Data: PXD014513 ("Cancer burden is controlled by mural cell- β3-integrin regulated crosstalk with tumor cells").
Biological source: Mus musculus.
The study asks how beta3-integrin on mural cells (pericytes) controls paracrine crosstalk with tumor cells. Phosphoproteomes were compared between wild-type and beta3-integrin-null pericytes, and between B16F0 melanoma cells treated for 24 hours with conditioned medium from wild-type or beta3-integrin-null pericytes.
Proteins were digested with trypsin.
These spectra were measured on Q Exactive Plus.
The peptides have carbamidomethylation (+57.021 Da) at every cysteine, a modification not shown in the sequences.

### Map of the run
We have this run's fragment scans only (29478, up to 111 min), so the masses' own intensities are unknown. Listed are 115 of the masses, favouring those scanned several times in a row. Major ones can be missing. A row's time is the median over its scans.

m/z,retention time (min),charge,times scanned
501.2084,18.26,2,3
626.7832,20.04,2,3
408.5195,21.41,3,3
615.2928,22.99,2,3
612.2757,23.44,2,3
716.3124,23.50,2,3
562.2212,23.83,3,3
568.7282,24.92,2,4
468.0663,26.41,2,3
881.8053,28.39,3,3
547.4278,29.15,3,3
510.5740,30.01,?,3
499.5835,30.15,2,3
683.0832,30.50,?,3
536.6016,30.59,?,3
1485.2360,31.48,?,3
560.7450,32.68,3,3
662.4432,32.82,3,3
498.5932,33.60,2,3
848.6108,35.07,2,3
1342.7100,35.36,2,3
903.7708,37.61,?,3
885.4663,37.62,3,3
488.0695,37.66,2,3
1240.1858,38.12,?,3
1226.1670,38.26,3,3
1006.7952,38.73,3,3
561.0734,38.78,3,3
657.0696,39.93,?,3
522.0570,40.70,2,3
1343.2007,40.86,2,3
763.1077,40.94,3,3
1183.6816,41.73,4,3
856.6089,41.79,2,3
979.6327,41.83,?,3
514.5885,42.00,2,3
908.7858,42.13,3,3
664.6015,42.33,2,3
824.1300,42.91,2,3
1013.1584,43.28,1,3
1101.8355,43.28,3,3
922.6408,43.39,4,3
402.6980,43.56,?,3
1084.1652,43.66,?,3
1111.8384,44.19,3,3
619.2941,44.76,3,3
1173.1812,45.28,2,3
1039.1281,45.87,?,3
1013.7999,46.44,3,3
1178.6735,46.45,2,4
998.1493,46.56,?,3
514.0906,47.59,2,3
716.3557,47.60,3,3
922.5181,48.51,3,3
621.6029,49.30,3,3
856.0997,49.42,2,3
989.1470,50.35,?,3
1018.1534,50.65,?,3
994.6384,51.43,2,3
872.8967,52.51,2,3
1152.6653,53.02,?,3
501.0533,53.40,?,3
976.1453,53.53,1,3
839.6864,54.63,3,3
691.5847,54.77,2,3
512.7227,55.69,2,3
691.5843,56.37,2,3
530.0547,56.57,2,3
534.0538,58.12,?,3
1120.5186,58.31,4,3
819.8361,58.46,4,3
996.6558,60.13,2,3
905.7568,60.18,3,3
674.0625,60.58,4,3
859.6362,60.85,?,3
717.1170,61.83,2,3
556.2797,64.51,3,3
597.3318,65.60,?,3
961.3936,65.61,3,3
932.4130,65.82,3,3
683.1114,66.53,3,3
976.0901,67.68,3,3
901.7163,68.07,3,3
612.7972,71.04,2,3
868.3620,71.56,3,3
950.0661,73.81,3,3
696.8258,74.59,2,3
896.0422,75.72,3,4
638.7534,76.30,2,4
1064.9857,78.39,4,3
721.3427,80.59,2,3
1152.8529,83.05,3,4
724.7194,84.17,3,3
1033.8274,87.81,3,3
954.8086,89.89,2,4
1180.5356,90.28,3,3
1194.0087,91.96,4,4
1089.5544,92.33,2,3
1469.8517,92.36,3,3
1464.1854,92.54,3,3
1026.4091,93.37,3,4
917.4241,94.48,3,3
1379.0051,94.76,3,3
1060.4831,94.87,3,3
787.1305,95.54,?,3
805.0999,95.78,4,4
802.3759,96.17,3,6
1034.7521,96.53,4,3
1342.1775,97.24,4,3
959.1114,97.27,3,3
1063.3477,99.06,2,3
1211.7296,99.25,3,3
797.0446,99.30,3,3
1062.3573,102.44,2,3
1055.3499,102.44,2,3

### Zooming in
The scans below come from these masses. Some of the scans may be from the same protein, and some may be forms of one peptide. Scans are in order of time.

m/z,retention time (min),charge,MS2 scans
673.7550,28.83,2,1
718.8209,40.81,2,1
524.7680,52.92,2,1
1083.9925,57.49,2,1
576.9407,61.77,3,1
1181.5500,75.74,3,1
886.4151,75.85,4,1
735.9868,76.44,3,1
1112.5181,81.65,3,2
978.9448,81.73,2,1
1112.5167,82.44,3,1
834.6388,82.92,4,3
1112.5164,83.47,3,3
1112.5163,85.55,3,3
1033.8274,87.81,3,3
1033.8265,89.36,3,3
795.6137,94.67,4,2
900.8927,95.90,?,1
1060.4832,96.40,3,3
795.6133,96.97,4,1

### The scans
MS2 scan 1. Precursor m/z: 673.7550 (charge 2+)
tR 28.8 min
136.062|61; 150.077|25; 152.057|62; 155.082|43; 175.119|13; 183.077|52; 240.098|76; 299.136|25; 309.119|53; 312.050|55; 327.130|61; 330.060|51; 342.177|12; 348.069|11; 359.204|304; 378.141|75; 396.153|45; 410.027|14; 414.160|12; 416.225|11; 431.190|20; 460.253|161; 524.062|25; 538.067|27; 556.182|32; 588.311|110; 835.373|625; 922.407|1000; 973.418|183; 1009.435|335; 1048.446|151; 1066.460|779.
Rank 1: (ac)-S(ph)AGSSCSQTPSR
Match probability: 0.99
Fragment annotation:
  922.407 y8
  1066.460 y10
  835.373 y7
  1009.435 y9
  359.204 y3
  460.253 y4
  1048.446 y10-H2O
  588.311 y5
  240.098 b3-H3PO4
  327.130 b4-H3PO4
  183.077 b2-H3PO4
  175.119 y1
  342.177 y3-NH3
  414.160 b5-H3PO4

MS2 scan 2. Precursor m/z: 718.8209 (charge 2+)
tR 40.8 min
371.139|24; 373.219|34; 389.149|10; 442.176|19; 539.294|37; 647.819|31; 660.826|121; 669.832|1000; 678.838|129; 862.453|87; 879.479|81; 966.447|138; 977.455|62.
Rank 1: (ac)-MNTAPSRPS(ph)PTR
Match probability: 0.80
Close rivals: (ac)-MNTAPS(ph)RPSPTR, probability 0.10
Fragment annotation, taking the likeliest candidate:
  669.832 parent-H3PO4++
  966.447 b9-H3PO4
  879.479 y8-H3PO4
  977.455 y8
  539.294 y5-H3PO4
  373.219 y3
  371.139 b3-H2O
  442.176 b4-H2O
  389.149 b3

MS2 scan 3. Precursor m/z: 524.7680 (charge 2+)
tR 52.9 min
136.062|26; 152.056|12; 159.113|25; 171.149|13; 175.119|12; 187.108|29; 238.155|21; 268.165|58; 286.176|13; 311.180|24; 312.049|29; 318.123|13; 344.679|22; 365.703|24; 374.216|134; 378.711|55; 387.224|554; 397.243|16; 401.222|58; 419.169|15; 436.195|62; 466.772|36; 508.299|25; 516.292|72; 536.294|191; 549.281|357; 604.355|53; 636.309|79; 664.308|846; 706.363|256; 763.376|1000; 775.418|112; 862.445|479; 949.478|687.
Rank 1: none found

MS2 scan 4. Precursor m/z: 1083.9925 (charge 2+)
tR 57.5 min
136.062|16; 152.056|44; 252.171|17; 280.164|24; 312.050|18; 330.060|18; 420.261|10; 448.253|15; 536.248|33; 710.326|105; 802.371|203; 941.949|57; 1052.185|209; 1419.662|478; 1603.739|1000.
Rank 1: VSS(ph)PLPSPSAMSDAANSQAAAK
Match probability: 0.55
Fragment annotation:
  1603.739 y17
  1419.662 y15
  802.371 y17++
  710.326 y15++
  941.949 y20-H3PO4++

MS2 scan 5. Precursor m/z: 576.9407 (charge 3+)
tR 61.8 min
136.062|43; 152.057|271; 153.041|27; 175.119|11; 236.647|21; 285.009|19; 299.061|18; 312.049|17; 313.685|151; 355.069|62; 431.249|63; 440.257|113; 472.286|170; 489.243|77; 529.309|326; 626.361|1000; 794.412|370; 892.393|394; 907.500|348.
Rank 1: LLRS(ph)SADS(ph)LPGPISR
Match probability: 0.30
Close rivals: LLRSS(ph)ADS(ph)LPGPISR, probability 0.30; LLRS(ph)S(ph)ADSLPGPISR, probability 0.30
Fragment annotation, taking the likeliest candidate:
  626.361 y6
  892.393 b8-H3PO4
  529.309 y5
  472.286 y4
  313.685 y6++
  236.647 y4++
  175.119 y1

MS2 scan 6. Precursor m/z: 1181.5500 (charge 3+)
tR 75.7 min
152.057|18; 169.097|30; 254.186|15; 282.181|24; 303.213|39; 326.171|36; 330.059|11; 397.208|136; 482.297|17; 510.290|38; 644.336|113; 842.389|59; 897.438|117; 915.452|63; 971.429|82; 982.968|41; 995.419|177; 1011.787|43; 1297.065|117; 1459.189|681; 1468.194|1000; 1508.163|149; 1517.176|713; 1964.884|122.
Rank 1: DLPAIPGVTSPTSDEPPMQASQSQLPSS(ph)PEDKR
Match probability: 0.45
Close rivals: DLPAIPGVTSPTSDEPPMQASQSQLPS(ph)SPEDKR, probability 0.10
Fragment annotation, taking the likeliest candidate:
  1468.194 y28-H3PO4++
  1517.176 y28++
  995.419 y8
  1508.163 y28-H2O++
  397.208 b4
  897.438 y8-H3PO4
  644.336 y5
  982.968 y18-H3PO4++
  303.213 y2
  510.290 b5
  326.171 b3
  169.097 int PA
  282.181 int LPA
  482.297 a5

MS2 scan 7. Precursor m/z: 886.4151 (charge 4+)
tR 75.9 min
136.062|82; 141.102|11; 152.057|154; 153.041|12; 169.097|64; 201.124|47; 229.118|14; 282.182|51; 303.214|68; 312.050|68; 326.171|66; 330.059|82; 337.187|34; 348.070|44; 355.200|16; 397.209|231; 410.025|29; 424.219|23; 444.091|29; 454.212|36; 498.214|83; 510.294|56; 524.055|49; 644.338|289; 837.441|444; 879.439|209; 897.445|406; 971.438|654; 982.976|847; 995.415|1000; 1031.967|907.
Rank 1: DLPAIPGVTSPTSDEPPMQASQSQLPSS(ph)PEDKR
Match probability: 0.75
Close rivals: DLPAIPGVTSPTSDEPPMQASQSQLPS(ph)SPEDKR, probability 0.15
Fragment annotation, taking the likeliest candidate:
  995.415 y8
  1031.967 y18++
  982.976 y18-H3PO4++
  897.445 y8-H3PO4
  644.338 y5
  397.209 b4
  498.214 y8++
  303.214 y2
  326.171 b3
  169.097 int PA
  510.294 b5
  282.182 int LPA
  201.124 a2
  454.212 int PPMQ
  355.200 int PGVT
  229.118 b2
  141.102 int PA-CO

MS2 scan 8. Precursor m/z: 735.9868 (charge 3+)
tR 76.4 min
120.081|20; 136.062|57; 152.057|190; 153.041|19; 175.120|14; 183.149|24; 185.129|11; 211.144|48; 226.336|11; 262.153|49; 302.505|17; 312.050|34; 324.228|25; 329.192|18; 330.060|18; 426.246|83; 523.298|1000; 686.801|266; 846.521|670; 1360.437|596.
Rank 1: HCCSS(ph)TDFGDLPLLPPPGR
Match probability: 0.35
Close rivals: HCCS(ph)STDFGDLPLLPPPGR, probability 0.35; HCCSST(ph)DFGDLPLLPPPGR, probability 0.20
Fragment annotation, taking the likeliest candidate:
  523.298 y5
  846.521 y8
  1360.437 b11
  426.246 y4
  262.153 y5++
  211.144 int LP
  324.228 int LPL
  183.149 int LP-CO
  120.081 imm. F
  329.192 y3
  175.120 y1

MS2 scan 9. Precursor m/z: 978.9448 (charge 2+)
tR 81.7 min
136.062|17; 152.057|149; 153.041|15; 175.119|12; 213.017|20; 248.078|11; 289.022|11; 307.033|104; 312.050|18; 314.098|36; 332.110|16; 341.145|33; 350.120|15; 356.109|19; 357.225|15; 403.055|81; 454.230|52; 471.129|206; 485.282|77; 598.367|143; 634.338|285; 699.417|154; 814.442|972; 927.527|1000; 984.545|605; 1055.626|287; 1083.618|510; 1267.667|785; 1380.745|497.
Rank 1: RTVQLTDLGVS(ph)DLEEDS
Match probability: 0.99
Fragment annotation:
  927.527 b8
  814.442 b7
  1267.667 b12-H3PO4
  984.545 b9
  1083.618 b10
  1380.745 b13-H3PO4
  1055.626 a10
  634.338 b12-H3PO4++
  699.417 b6
  598.367 b5
  485.282 b4
  332.110 y3-H2O
  350.120 y3
  357.225 b3

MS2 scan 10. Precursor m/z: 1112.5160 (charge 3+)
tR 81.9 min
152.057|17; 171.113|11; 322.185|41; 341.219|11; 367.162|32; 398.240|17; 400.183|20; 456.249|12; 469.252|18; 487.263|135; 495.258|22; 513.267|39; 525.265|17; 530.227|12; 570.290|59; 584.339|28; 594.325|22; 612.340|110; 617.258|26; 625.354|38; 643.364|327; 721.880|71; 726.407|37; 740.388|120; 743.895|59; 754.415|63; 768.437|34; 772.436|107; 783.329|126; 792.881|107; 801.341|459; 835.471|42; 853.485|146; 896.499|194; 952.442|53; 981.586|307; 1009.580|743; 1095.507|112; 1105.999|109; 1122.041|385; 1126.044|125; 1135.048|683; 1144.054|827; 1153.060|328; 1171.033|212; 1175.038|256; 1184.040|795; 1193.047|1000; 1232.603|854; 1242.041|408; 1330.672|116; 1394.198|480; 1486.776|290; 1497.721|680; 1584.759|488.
Rank 1: RVALGDGVQLPPGDYSTT(ph)PGGTLFSTT(ph)PGGTR
Match probability: 0.15
Close rivals: RVALGDGVQLPPGDYS(ph)TTPGGTLFSTT(ph)PGGTR, probability 0.10; RVALGDGVQLPPGDY(ph)STTPGGTLFSTT(ph)PGGTR, probability 0.05; RVALGDGVQLPPGDYSTT(ph)PGGTLFS(ph)TTPGGTR, probability 0.05
Fragment annotation, taking the likeliest candidate:
  1009.580 b10
  981.586 a10
  896.499 b9
  487.263 y5
  1330.672 y14-H3PO4
  768.437 b8
  469.252 y5-H2O

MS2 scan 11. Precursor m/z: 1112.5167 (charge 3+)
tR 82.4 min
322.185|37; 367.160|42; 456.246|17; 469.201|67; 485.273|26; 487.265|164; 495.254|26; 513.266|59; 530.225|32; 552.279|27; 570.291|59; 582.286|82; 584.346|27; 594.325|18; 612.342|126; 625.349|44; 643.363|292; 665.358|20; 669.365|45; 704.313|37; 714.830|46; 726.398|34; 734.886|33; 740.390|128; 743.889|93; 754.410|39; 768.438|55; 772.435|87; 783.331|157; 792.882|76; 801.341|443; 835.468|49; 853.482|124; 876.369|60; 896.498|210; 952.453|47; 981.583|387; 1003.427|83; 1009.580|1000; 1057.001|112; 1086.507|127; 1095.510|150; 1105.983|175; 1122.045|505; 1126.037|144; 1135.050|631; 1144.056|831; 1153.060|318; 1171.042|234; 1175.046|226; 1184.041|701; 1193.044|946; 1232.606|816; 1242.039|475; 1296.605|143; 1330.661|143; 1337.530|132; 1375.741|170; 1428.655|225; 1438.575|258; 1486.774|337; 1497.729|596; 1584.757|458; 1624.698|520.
Rank 1: RVALGDGVQLPPGDYSTT(ph)PGGTLFSTT(ph)PGGTR
Match probability: 0.20
Close rivals: RVALGDGVQLPPGDYS(ph)TTPGGTLFSTT(ph)PGGTR, probability 0.15; RVALGDGVQLPPGDYSTT(ph)PGGTLFS(ph)TTPGGTR, probability 0.15; RVALGDGVQLPPGDYS(ph)TTPGGTLFS(ph)TTPGGTR, probability 0.10
Fragment annotation, taking the likeliest candidate:
  1009.580 b10
  981.583 a10
  1428.655 y14
  896.498 b9
  1375.741 b14
  487.265 y5
  612.342 b6
  1003.427 y9
  768.438 b8
  714.830 y14++
  669.365 b7

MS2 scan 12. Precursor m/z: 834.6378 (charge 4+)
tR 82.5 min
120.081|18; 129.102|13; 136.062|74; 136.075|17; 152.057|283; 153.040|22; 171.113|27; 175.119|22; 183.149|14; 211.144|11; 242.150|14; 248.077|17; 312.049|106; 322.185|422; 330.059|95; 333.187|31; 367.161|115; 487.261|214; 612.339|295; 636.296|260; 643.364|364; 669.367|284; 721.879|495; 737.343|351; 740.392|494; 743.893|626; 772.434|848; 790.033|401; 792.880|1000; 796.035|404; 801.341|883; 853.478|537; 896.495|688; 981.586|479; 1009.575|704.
Rank 1: no confident match

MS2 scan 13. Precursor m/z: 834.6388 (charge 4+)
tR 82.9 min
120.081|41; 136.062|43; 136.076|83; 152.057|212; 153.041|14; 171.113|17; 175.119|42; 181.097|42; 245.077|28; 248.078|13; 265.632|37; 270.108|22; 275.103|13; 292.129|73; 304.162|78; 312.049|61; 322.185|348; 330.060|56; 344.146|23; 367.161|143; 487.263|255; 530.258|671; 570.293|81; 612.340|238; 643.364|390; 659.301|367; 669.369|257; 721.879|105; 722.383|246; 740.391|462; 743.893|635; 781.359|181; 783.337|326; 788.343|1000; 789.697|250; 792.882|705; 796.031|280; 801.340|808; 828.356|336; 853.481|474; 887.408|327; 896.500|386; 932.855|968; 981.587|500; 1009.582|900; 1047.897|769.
Rank 1: RVALGDGVQLPPGDYSTT(ph)PGGTLFSTT(ph)PGGTR
Match probability: 0.15
Close rivals: RVALGDGVQLPPGDYSTTPGGTLFS(ph)TT(ph)PGGTR, probability 0.10; RVALGDGVQLPPGDYS(ph)TTPGGTLFSTT(ph)PGGTR, probability 0.05; RVALGDGVQLPPGDYSTTPGGT(ph)LFSTT(ph)PGGTR, probability 0.05
Fragment annotation, taking the likeliest candidate:
  1009.582 b10
  981.587 a10
  896.500 b9
  669.369 b7
  487.263 y5
  136.076 imm. Y
  175.119 y1
  120.081 b2-NH3++

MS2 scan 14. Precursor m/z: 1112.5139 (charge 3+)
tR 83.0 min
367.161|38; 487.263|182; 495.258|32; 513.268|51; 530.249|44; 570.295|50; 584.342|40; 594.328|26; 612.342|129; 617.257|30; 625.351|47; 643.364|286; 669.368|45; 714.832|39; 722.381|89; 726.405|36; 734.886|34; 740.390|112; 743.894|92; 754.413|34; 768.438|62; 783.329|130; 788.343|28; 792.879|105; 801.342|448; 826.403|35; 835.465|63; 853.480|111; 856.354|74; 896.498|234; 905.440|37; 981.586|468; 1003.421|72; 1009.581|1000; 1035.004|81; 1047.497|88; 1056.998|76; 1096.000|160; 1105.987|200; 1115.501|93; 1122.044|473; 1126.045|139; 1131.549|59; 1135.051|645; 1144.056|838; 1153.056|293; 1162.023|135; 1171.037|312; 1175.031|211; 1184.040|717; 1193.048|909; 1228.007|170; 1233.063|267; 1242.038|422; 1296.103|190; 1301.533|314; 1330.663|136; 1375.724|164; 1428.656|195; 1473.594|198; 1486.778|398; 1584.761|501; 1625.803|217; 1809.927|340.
Rank 1: RVALGDGVQLPPGDYSTT(ph)PGGTLFSTT(ph)PGGTR
Match probability: 0.25
Close rivals: RVALGDGVQLPPGDYS(ph)TTPGGTLFSTT(ph)PGGTR, probability 0.25; RVALGDGVQLPPGDYST(ph)TPGGTLFSTT(ph)PGGTR, probability 0.10; RVALGDGVQLPPGDYSTT(ph)PGGTLFS(ph)TTPGGTR, probability 0.10
Fragment annotation, taking the likeliest candidate:
  1009.581 b10
  981.586 a10
  1809.927 b18-H3PO4
  896.498 b9
  1428.656 y14
  487.263 y5
  1375.724 b14
  1330.663 y14-H3PO4
  612.342 b6
  856.354 y8
  1003.421 y9
  768.438 b8
  570.295 y6-H3PO4
  669.368 b7
  714.832 y14++
  367.161 int PPGD
  905.440 y9-H3PO4
  617.257 int PPGDYS
  594.328 b6-H2O

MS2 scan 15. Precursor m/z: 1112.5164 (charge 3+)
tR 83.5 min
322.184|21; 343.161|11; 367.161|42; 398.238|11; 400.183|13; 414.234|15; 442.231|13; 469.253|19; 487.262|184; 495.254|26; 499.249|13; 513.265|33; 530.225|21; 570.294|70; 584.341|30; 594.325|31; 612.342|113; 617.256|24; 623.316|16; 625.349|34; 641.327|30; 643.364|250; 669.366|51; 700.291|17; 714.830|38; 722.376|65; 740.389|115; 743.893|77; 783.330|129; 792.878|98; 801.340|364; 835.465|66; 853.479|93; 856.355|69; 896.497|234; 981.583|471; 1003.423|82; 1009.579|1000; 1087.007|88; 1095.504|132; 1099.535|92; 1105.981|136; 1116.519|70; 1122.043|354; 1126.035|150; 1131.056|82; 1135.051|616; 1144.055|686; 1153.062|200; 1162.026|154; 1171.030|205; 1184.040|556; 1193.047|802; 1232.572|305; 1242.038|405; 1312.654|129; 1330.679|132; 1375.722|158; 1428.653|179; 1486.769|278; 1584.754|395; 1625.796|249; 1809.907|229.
Rank 1: RVALGDGVQLPPGDYS(ph)TTPGGTLFSTT(ph)PGGTR
Match probability: 0.30
Close rivals: RVALGDGVQLPPGDYSTT(ph)PGGTLFSTT(ph)PGGTR, probability 0.25; RVALGDGVQLPPGDYST(ph)TPGGTLFSTT(ph)PGGTR, probability 0.10; RVALGDGVQLPPGDYS(ph)TTPGGTLFS(ph)TTPGGTR, probability 0.05
Fragment annotation, taking the likeliest candidate:
  1009.579 b10
  981.583 a10
  896.497 b9
  1809.907 b18-H3PO4
  487.262 y5
  1428.653 y14
  1375.722 b14
  1330.679 y14-H3PO4
  612.342 b6
  1003.423 y9
  570.294 y6-H3PO4
  856.355 y8
  669.366 b7
  367.161 int PPGD
  714.830 y14++
  530.225 int PPGDY
  469.253 y5-H2O
  400.183 int DGVQ
  398.238 int GVQL
  343.161 int LGDG

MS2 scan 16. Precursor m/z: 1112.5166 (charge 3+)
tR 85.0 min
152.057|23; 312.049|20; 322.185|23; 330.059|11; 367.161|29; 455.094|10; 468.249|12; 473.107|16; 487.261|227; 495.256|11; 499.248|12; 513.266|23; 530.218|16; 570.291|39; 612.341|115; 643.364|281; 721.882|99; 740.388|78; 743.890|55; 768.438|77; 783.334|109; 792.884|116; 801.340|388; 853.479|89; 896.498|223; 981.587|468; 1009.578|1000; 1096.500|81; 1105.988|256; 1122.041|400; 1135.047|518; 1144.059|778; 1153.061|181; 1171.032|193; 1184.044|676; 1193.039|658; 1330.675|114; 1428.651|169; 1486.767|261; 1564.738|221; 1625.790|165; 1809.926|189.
Rank 1: RVALGDGVQLPPGDYSTT(ph)PGGTLFSTT(ph)PGGTR
Match probability: 0.15
Close rivals: RVALGDGVQLPPGDYS(ph)TTPGGTLFSTT(ph)PGGTR, probability 0.15; RVALGDGVQLPPGDYSTT(ph)PGGTLFS(ph)TTPGGTR, probability 0.05
Fragment annotation, taking the likeliest candidate:
  1009.578 b10
  981.587 a10
  487.261 y5
  896.498 b9
  1809.926 b18-H3PO4
  1428.651 y14
  612.341 b6
  1330.675 y14-H3PO4
  768.438 b8
  570.291 y6-H3PO4
  367.161 int PPGD

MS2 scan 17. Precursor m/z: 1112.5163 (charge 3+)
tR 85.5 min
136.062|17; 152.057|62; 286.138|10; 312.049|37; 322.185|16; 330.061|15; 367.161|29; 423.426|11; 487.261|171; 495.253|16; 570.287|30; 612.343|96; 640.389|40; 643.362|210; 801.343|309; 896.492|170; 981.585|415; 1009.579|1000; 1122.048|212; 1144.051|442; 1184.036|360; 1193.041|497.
Rank 1: RVALGDGVQLPPGDYSTT(ph)PGGTLFSTT(ph)PGGTR
Match probability: 0.10
Close rivals: RVALGDGVQLPPGDYSTTPGGTLFS(ph)TT(ph)PGGTR, probability 0.05; RVALGDGVQLPPGDYSTT(ph)PGGTLFS(ph)TTPGGTR, probability 0.05; RVALGDGVQLPPGDYS(ph)TTPGGTLFSTT(ph)PGGTR, probability 0.05
Fragment annotation, taking the likeliest candidate:
  1009.579 b10
  981.585 a10
  487.261 y5
  896.492 b9
  612.343 b6
  367.161 int PPGD
  286.138 int LGD

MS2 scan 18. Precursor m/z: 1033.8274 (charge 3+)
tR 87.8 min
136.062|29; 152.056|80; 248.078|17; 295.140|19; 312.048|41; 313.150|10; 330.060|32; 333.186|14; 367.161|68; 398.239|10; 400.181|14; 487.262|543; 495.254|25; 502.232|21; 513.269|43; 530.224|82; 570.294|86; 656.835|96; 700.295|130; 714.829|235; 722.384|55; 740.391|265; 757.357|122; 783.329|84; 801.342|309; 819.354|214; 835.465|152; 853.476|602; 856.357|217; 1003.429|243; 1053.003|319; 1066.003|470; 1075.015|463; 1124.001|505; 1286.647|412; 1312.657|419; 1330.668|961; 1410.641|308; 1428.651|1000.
Rank 1: VALGDGVQLPPGDYSTTPGGTLFSTT(ph)PGGTR
Match probability: 0.70
Close rivals: VALGDGVQLPPGDYSTTPGGTLFS(ph)TTPGGTR, probability 0.10
Fragment annotation, taking the likeliest candidate:
  1428.651 y14
  1330.668 y14-H3PO4
  853.476 b9
  487.262 y5
  1124.001 y22++
  1075.015 y22-H3PO4++
  1410.641 y14-H2O
  740.391 b8
  1003.429 y9
  714.829 y14++
  856.357 y8
  835.465 b9-H2O
  570.294 y6-H3PO4
  530.224 int PPGDY
  367.161 int PPGD
  722.384 b8-H2O
  513.269 b6
  495.254 b6-H2O
  333.186 y3
  400.181 int DGVQ
  398.239 int GVQL
  313.150 int TPGG

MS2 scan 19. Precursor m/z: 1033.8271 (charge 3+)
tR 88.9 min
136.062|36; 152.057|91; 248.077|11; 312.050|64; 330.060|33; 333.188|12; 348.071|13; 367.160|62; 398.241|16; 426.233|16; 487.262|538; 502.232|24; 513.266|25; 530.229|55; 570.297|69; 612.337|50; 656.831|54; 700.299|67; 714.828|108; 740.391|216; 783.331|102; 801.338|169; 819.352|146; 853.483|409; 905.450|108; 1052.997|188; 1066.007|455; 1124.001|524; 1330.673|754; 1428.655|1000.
Rank 1: VALGDGVQLPPGDYSTTPGGTLFSTT(ph)PGGTR
Match probability: 0.75
Close rivals: VALGDGVQLPPGDYSTTPGGTLFS(ph)TTPGGTR, probability 0.10
Fragment annotation, taking the likeliest candidate:
  1428.655 y14
  1330.673 y14-H3PO4
  487.262 y5
  1124.001 y22++
  853.483 b9
  740.391 b8
  714.828 y14++
  905.450 y9-H3PO4
  570.297 y6-H3PO4
  367.160 int PPGD
  612.337 b7
  513.266 b6
  426.233 int PGGTL
  398.241 int GVQL
  333.188 y3

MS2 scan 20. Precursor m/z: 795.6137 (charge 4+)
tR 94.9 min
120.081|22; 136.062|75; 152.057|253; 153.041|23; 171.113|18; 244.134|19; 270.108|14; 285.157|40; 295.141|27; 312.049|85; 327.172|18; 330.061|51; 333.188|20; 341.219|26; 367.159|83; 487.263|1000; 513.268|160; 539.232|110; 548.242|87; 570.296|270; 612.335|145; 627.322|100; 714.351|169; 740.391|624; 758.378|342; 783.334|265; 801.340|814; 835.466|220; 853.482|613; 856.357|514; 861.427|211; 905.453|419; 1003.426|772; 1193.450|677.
Rank 1: VALGDGVQLPPGDYSTT(ph)PGGTLFSTT(ph)PGGTR
Match probability: 0.50
Close rivals: VALGDGVQLPPGDYS(ph)TTPGGTLFSTT(ph)PGGTR, probability 0.20; VALGDGVQLPPGDYST(ph)TPGGTLFSTT(ph)PGGTR, probability 0.15
Fragment annotation, taking the likeliest candidate:
  487.263 y5
  1003.426 y9
  740.391 b8
  853.482 b9
  856.357 y8
  905.453 y9-H3PO4
  758.378 y8-H3PO4
  570.296 y6-H3PO4
  835.466 b9-H2O
  513.268 b6
  612.335 b7
  367.159 int PPGD
  285.157 int GVQ
  341.219 b4
  120.081 imm. F
  333.188 y3
  244.134 y5++
  171.113 b2
  270.108 int PGD

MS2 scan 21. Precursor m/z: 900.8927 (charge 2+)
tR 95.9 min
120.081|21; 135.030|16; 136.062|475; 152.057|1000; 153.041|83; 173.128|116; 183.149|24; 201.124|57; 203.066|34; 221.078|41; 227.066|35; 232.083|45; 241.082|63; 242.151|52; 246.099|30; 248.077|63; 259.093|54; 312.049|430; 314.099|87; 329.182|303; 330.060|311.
Rank 1: TVQLTDLGVS(ph)DLEEDS
Match probability: 0.40
Close rivals: TVQLT(ph)DLGVSDLEEDS, probability 0.10; TVQLTDLGVSDLEEDS(ph), probability 0.10
Fragment annotation, taking the likeliest candidate:
  329.182 b3
  173.128 a2
  201.124 b2
  221.078 y2
  203.066 y2-H2O

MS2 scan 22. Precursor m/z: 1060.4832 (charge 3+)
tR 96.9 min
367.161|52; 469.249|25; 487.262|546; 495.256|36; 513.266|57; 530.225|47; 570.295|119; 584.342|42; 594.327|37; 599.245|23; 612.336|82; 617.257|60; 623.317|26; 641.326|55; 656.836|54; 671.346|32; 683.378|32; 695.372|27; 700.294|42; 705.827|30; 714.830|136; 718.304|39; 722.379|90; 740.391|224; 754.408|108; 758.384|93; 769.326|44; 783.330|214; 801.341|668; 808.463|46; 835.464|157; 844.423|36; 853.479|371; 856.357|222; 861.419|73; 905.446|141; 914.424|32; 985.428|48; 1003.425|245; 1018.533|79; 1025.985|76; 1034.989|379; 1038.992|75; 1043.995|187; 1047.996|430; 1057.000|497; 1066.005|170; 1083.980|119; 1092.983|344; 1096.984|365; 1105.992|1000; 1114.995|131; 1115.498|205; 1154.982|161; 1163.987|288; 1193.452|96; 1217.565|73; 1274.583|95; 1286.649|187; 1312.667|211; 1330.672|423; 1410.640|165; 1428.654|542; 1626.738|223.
Rank 1: VALGDGVQLPPGDYS(ph)TTPGGTLFSTT(ph)PGGTR
Match probability: 0.40
Close rivals: VALGDGVQLPPGDYSTT(ph)PGGTLFSTT(ph)PGGTR, probability 0.30; VALGDGVQLPPGDYST(ph)TPGGTLFSTT(ph)PGGTR, probability 0.10
Fragment annotation, taking the likeliest candidate:
  487.262 y5
  1428.654 y14
  1330.672 y14-H3PO4
  853.479 b9
  1163.987 y22++
  1003.425 y9
  740.391 b8
  856.357 y8
  1115.498 y22-H3PO4++ isotope
  1410.640 y14-H2O
  1154.982 y22-H2O++
  835.464 b9-H2O
  905.446 y9-H3PO4
  714.830 y14++
  1114.995 y22-H3PO4++
  570.295 y6-H3PO4
  1274.583 y12
  758.384 y8-H3PO4
  722.379 b8-H2O
  612.336 b7
  1018.533 y10-H3PO4
  1217.565 y11
  513.266 b6
  367.161 int PPGD
  530.225 int PPGDY
  769.326 y7
  584.342 a7
  594.327 b7-H2O
  495.256 b6-H2O
  671.346 y7-H3PO4
  705.827 y14-H2O++
  469.249 y5-H2O

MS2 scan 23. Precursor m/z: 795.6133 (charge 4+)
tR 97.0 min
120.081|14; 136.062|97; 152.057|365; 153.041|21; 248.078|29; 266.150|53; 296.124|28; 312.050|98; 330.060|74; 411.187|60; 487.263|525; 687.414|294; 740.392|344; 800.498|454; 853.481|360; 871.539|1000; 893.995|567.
Rank 1: VALGDGVQLPPGDYSTT(ph)PGGTLFSTT(ph)PGGTR
Match probability: 0.15
Close rivals: VALGDGVQLPPGDYSTTPGGTLFS(ph)TT(ph)PGGTR, probability 0.05; VALGDGVQLPPGDYSTT(ph)PGGTLFS(ph)TTPGGTR, probability 0.05; VALGDGVQLPPGDYS(ph)TTPGGTLFSTT(ph)PGGTR, probability 0.05
Fragment annotation, taking the likeliest candidate:
  487.263 y5
  853.481 b9
  740.392 b8
  120.081 imm. F

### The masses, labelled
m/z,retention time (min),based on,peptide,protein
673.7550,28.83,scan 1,(ac)-S(ph)AGSSCSQTPSR,Eif4ebp1
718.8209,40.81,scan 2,(ac)-MNTAPSRPS(ph)PTR (site uncertain),Ncoa5
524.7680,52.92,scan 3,unassigned,-
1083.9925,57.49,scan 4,VSS(ph)PLPSPSAMSDAANSQAAAK (uncertain),"Gatad2b, if the peptide is right"
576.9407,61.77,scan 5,LLRS(ph)SADS(ph)LPGPISR (site uncertain),Ncoa5
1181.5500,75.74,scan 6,DLPAIPGVTSPTSDEPPMQASQSQLPSS(ph)PEDKR (only a guess),"Eif4ebp1, if the peptide is right"
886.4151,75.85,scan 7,DLPAIPGVTSPTSDEPPMQASQSQLPSS(ph)PEDKR (site uncertain),Eif4ebp1
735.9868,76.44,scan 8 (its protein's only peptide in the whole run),HCCSS(ph)TDFGDLPLLPPPGR (site uncertain),Rai1 (rests on one peptide)
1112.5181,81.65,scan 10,RVALGDGVQLPPGDYSTT(ph)PGGTLFSTT(ph)PGGTR (only a guess),"Eif4ebp1, if the peptide is right"
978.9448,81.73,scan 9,RTVQLTDLGVS(ph)DLEEDS,Ddx55
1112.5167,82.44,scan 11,RVALGDGVQLPPGDYSTT(ph)PGGTLFSTT(ph)PGGTR (only a guess),"Eif4ebp1, if the peptide is right"
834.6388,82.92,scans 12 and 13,RVALGDGVQLPPGDYSTT(ph)PGGTLFSTT(ph)PGGTR (only a guess),"Eif4ebp1, if the peptide is right"
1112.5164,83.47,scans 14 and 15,RVALGDGVQLPPGDYS(ph)TTPGGTLFSTT(ph)PGGTR (only a guess),"Eif4ebp1, if the peptide is right"
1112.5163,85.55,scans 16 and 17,RVALGDGVQLPPGDYSTT(ph)PGGTLFSTT(ph)PGGTR (only a guess),"Eif4ebp1, if the peptide is right"
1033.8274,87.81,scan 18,VALGDGVQLPPGDYSTTPGGTLFSTT(ph)PGGTR (site uncertain),Eif4ebp1
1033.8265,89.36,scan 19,VALGDGVQLPPGDYSTTPGGTLFSTT(ph)PGGTR (site uncertain),Eif4ebp1
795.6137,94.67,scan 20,VALGDGVQLPPGDYSTT(ph)PGGTLFSTT(ph)PGGTR (only a guess),"Eif4ebp1, if the peptide is right"
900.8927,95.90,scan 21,TVQLTDLGVS(ph)DLEEDS (only a guess),"Ddx55, if the peptide is right"
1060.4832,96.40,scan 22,VALGDGVQLPPGDYS(ph)TTPGGTLFSTT(ph)PGGTR (only a guess),"Eif4ebp1, if the peptide is right"
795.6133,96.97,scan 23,VALGDGVQLPPGDYSTT(ph)PGGTLFSTT(ph)PGGTR (only a guess),"Eif4ebp1, if the peptide is right"

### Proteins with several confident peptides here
- Scans 1, 7, 18 and 19: 3 peptides of Eukaryotic translation initiation factor 4E-binding protein 1 (Eif4ebp1, Q60876). These scans cover residues 2-13, 20-50 and 73-105 of its 117 residues. Scans 6, 10, 11, 13, 14, 15, 16, 17, 20, 22 and 23 may belong here too.
- Scans 2 and 5: 2 peptides of Nuclear receptor coactivator 5 (Ncoa5, Q91W39). These scans cover residues 1-12 and 374-388 of its 579 residues.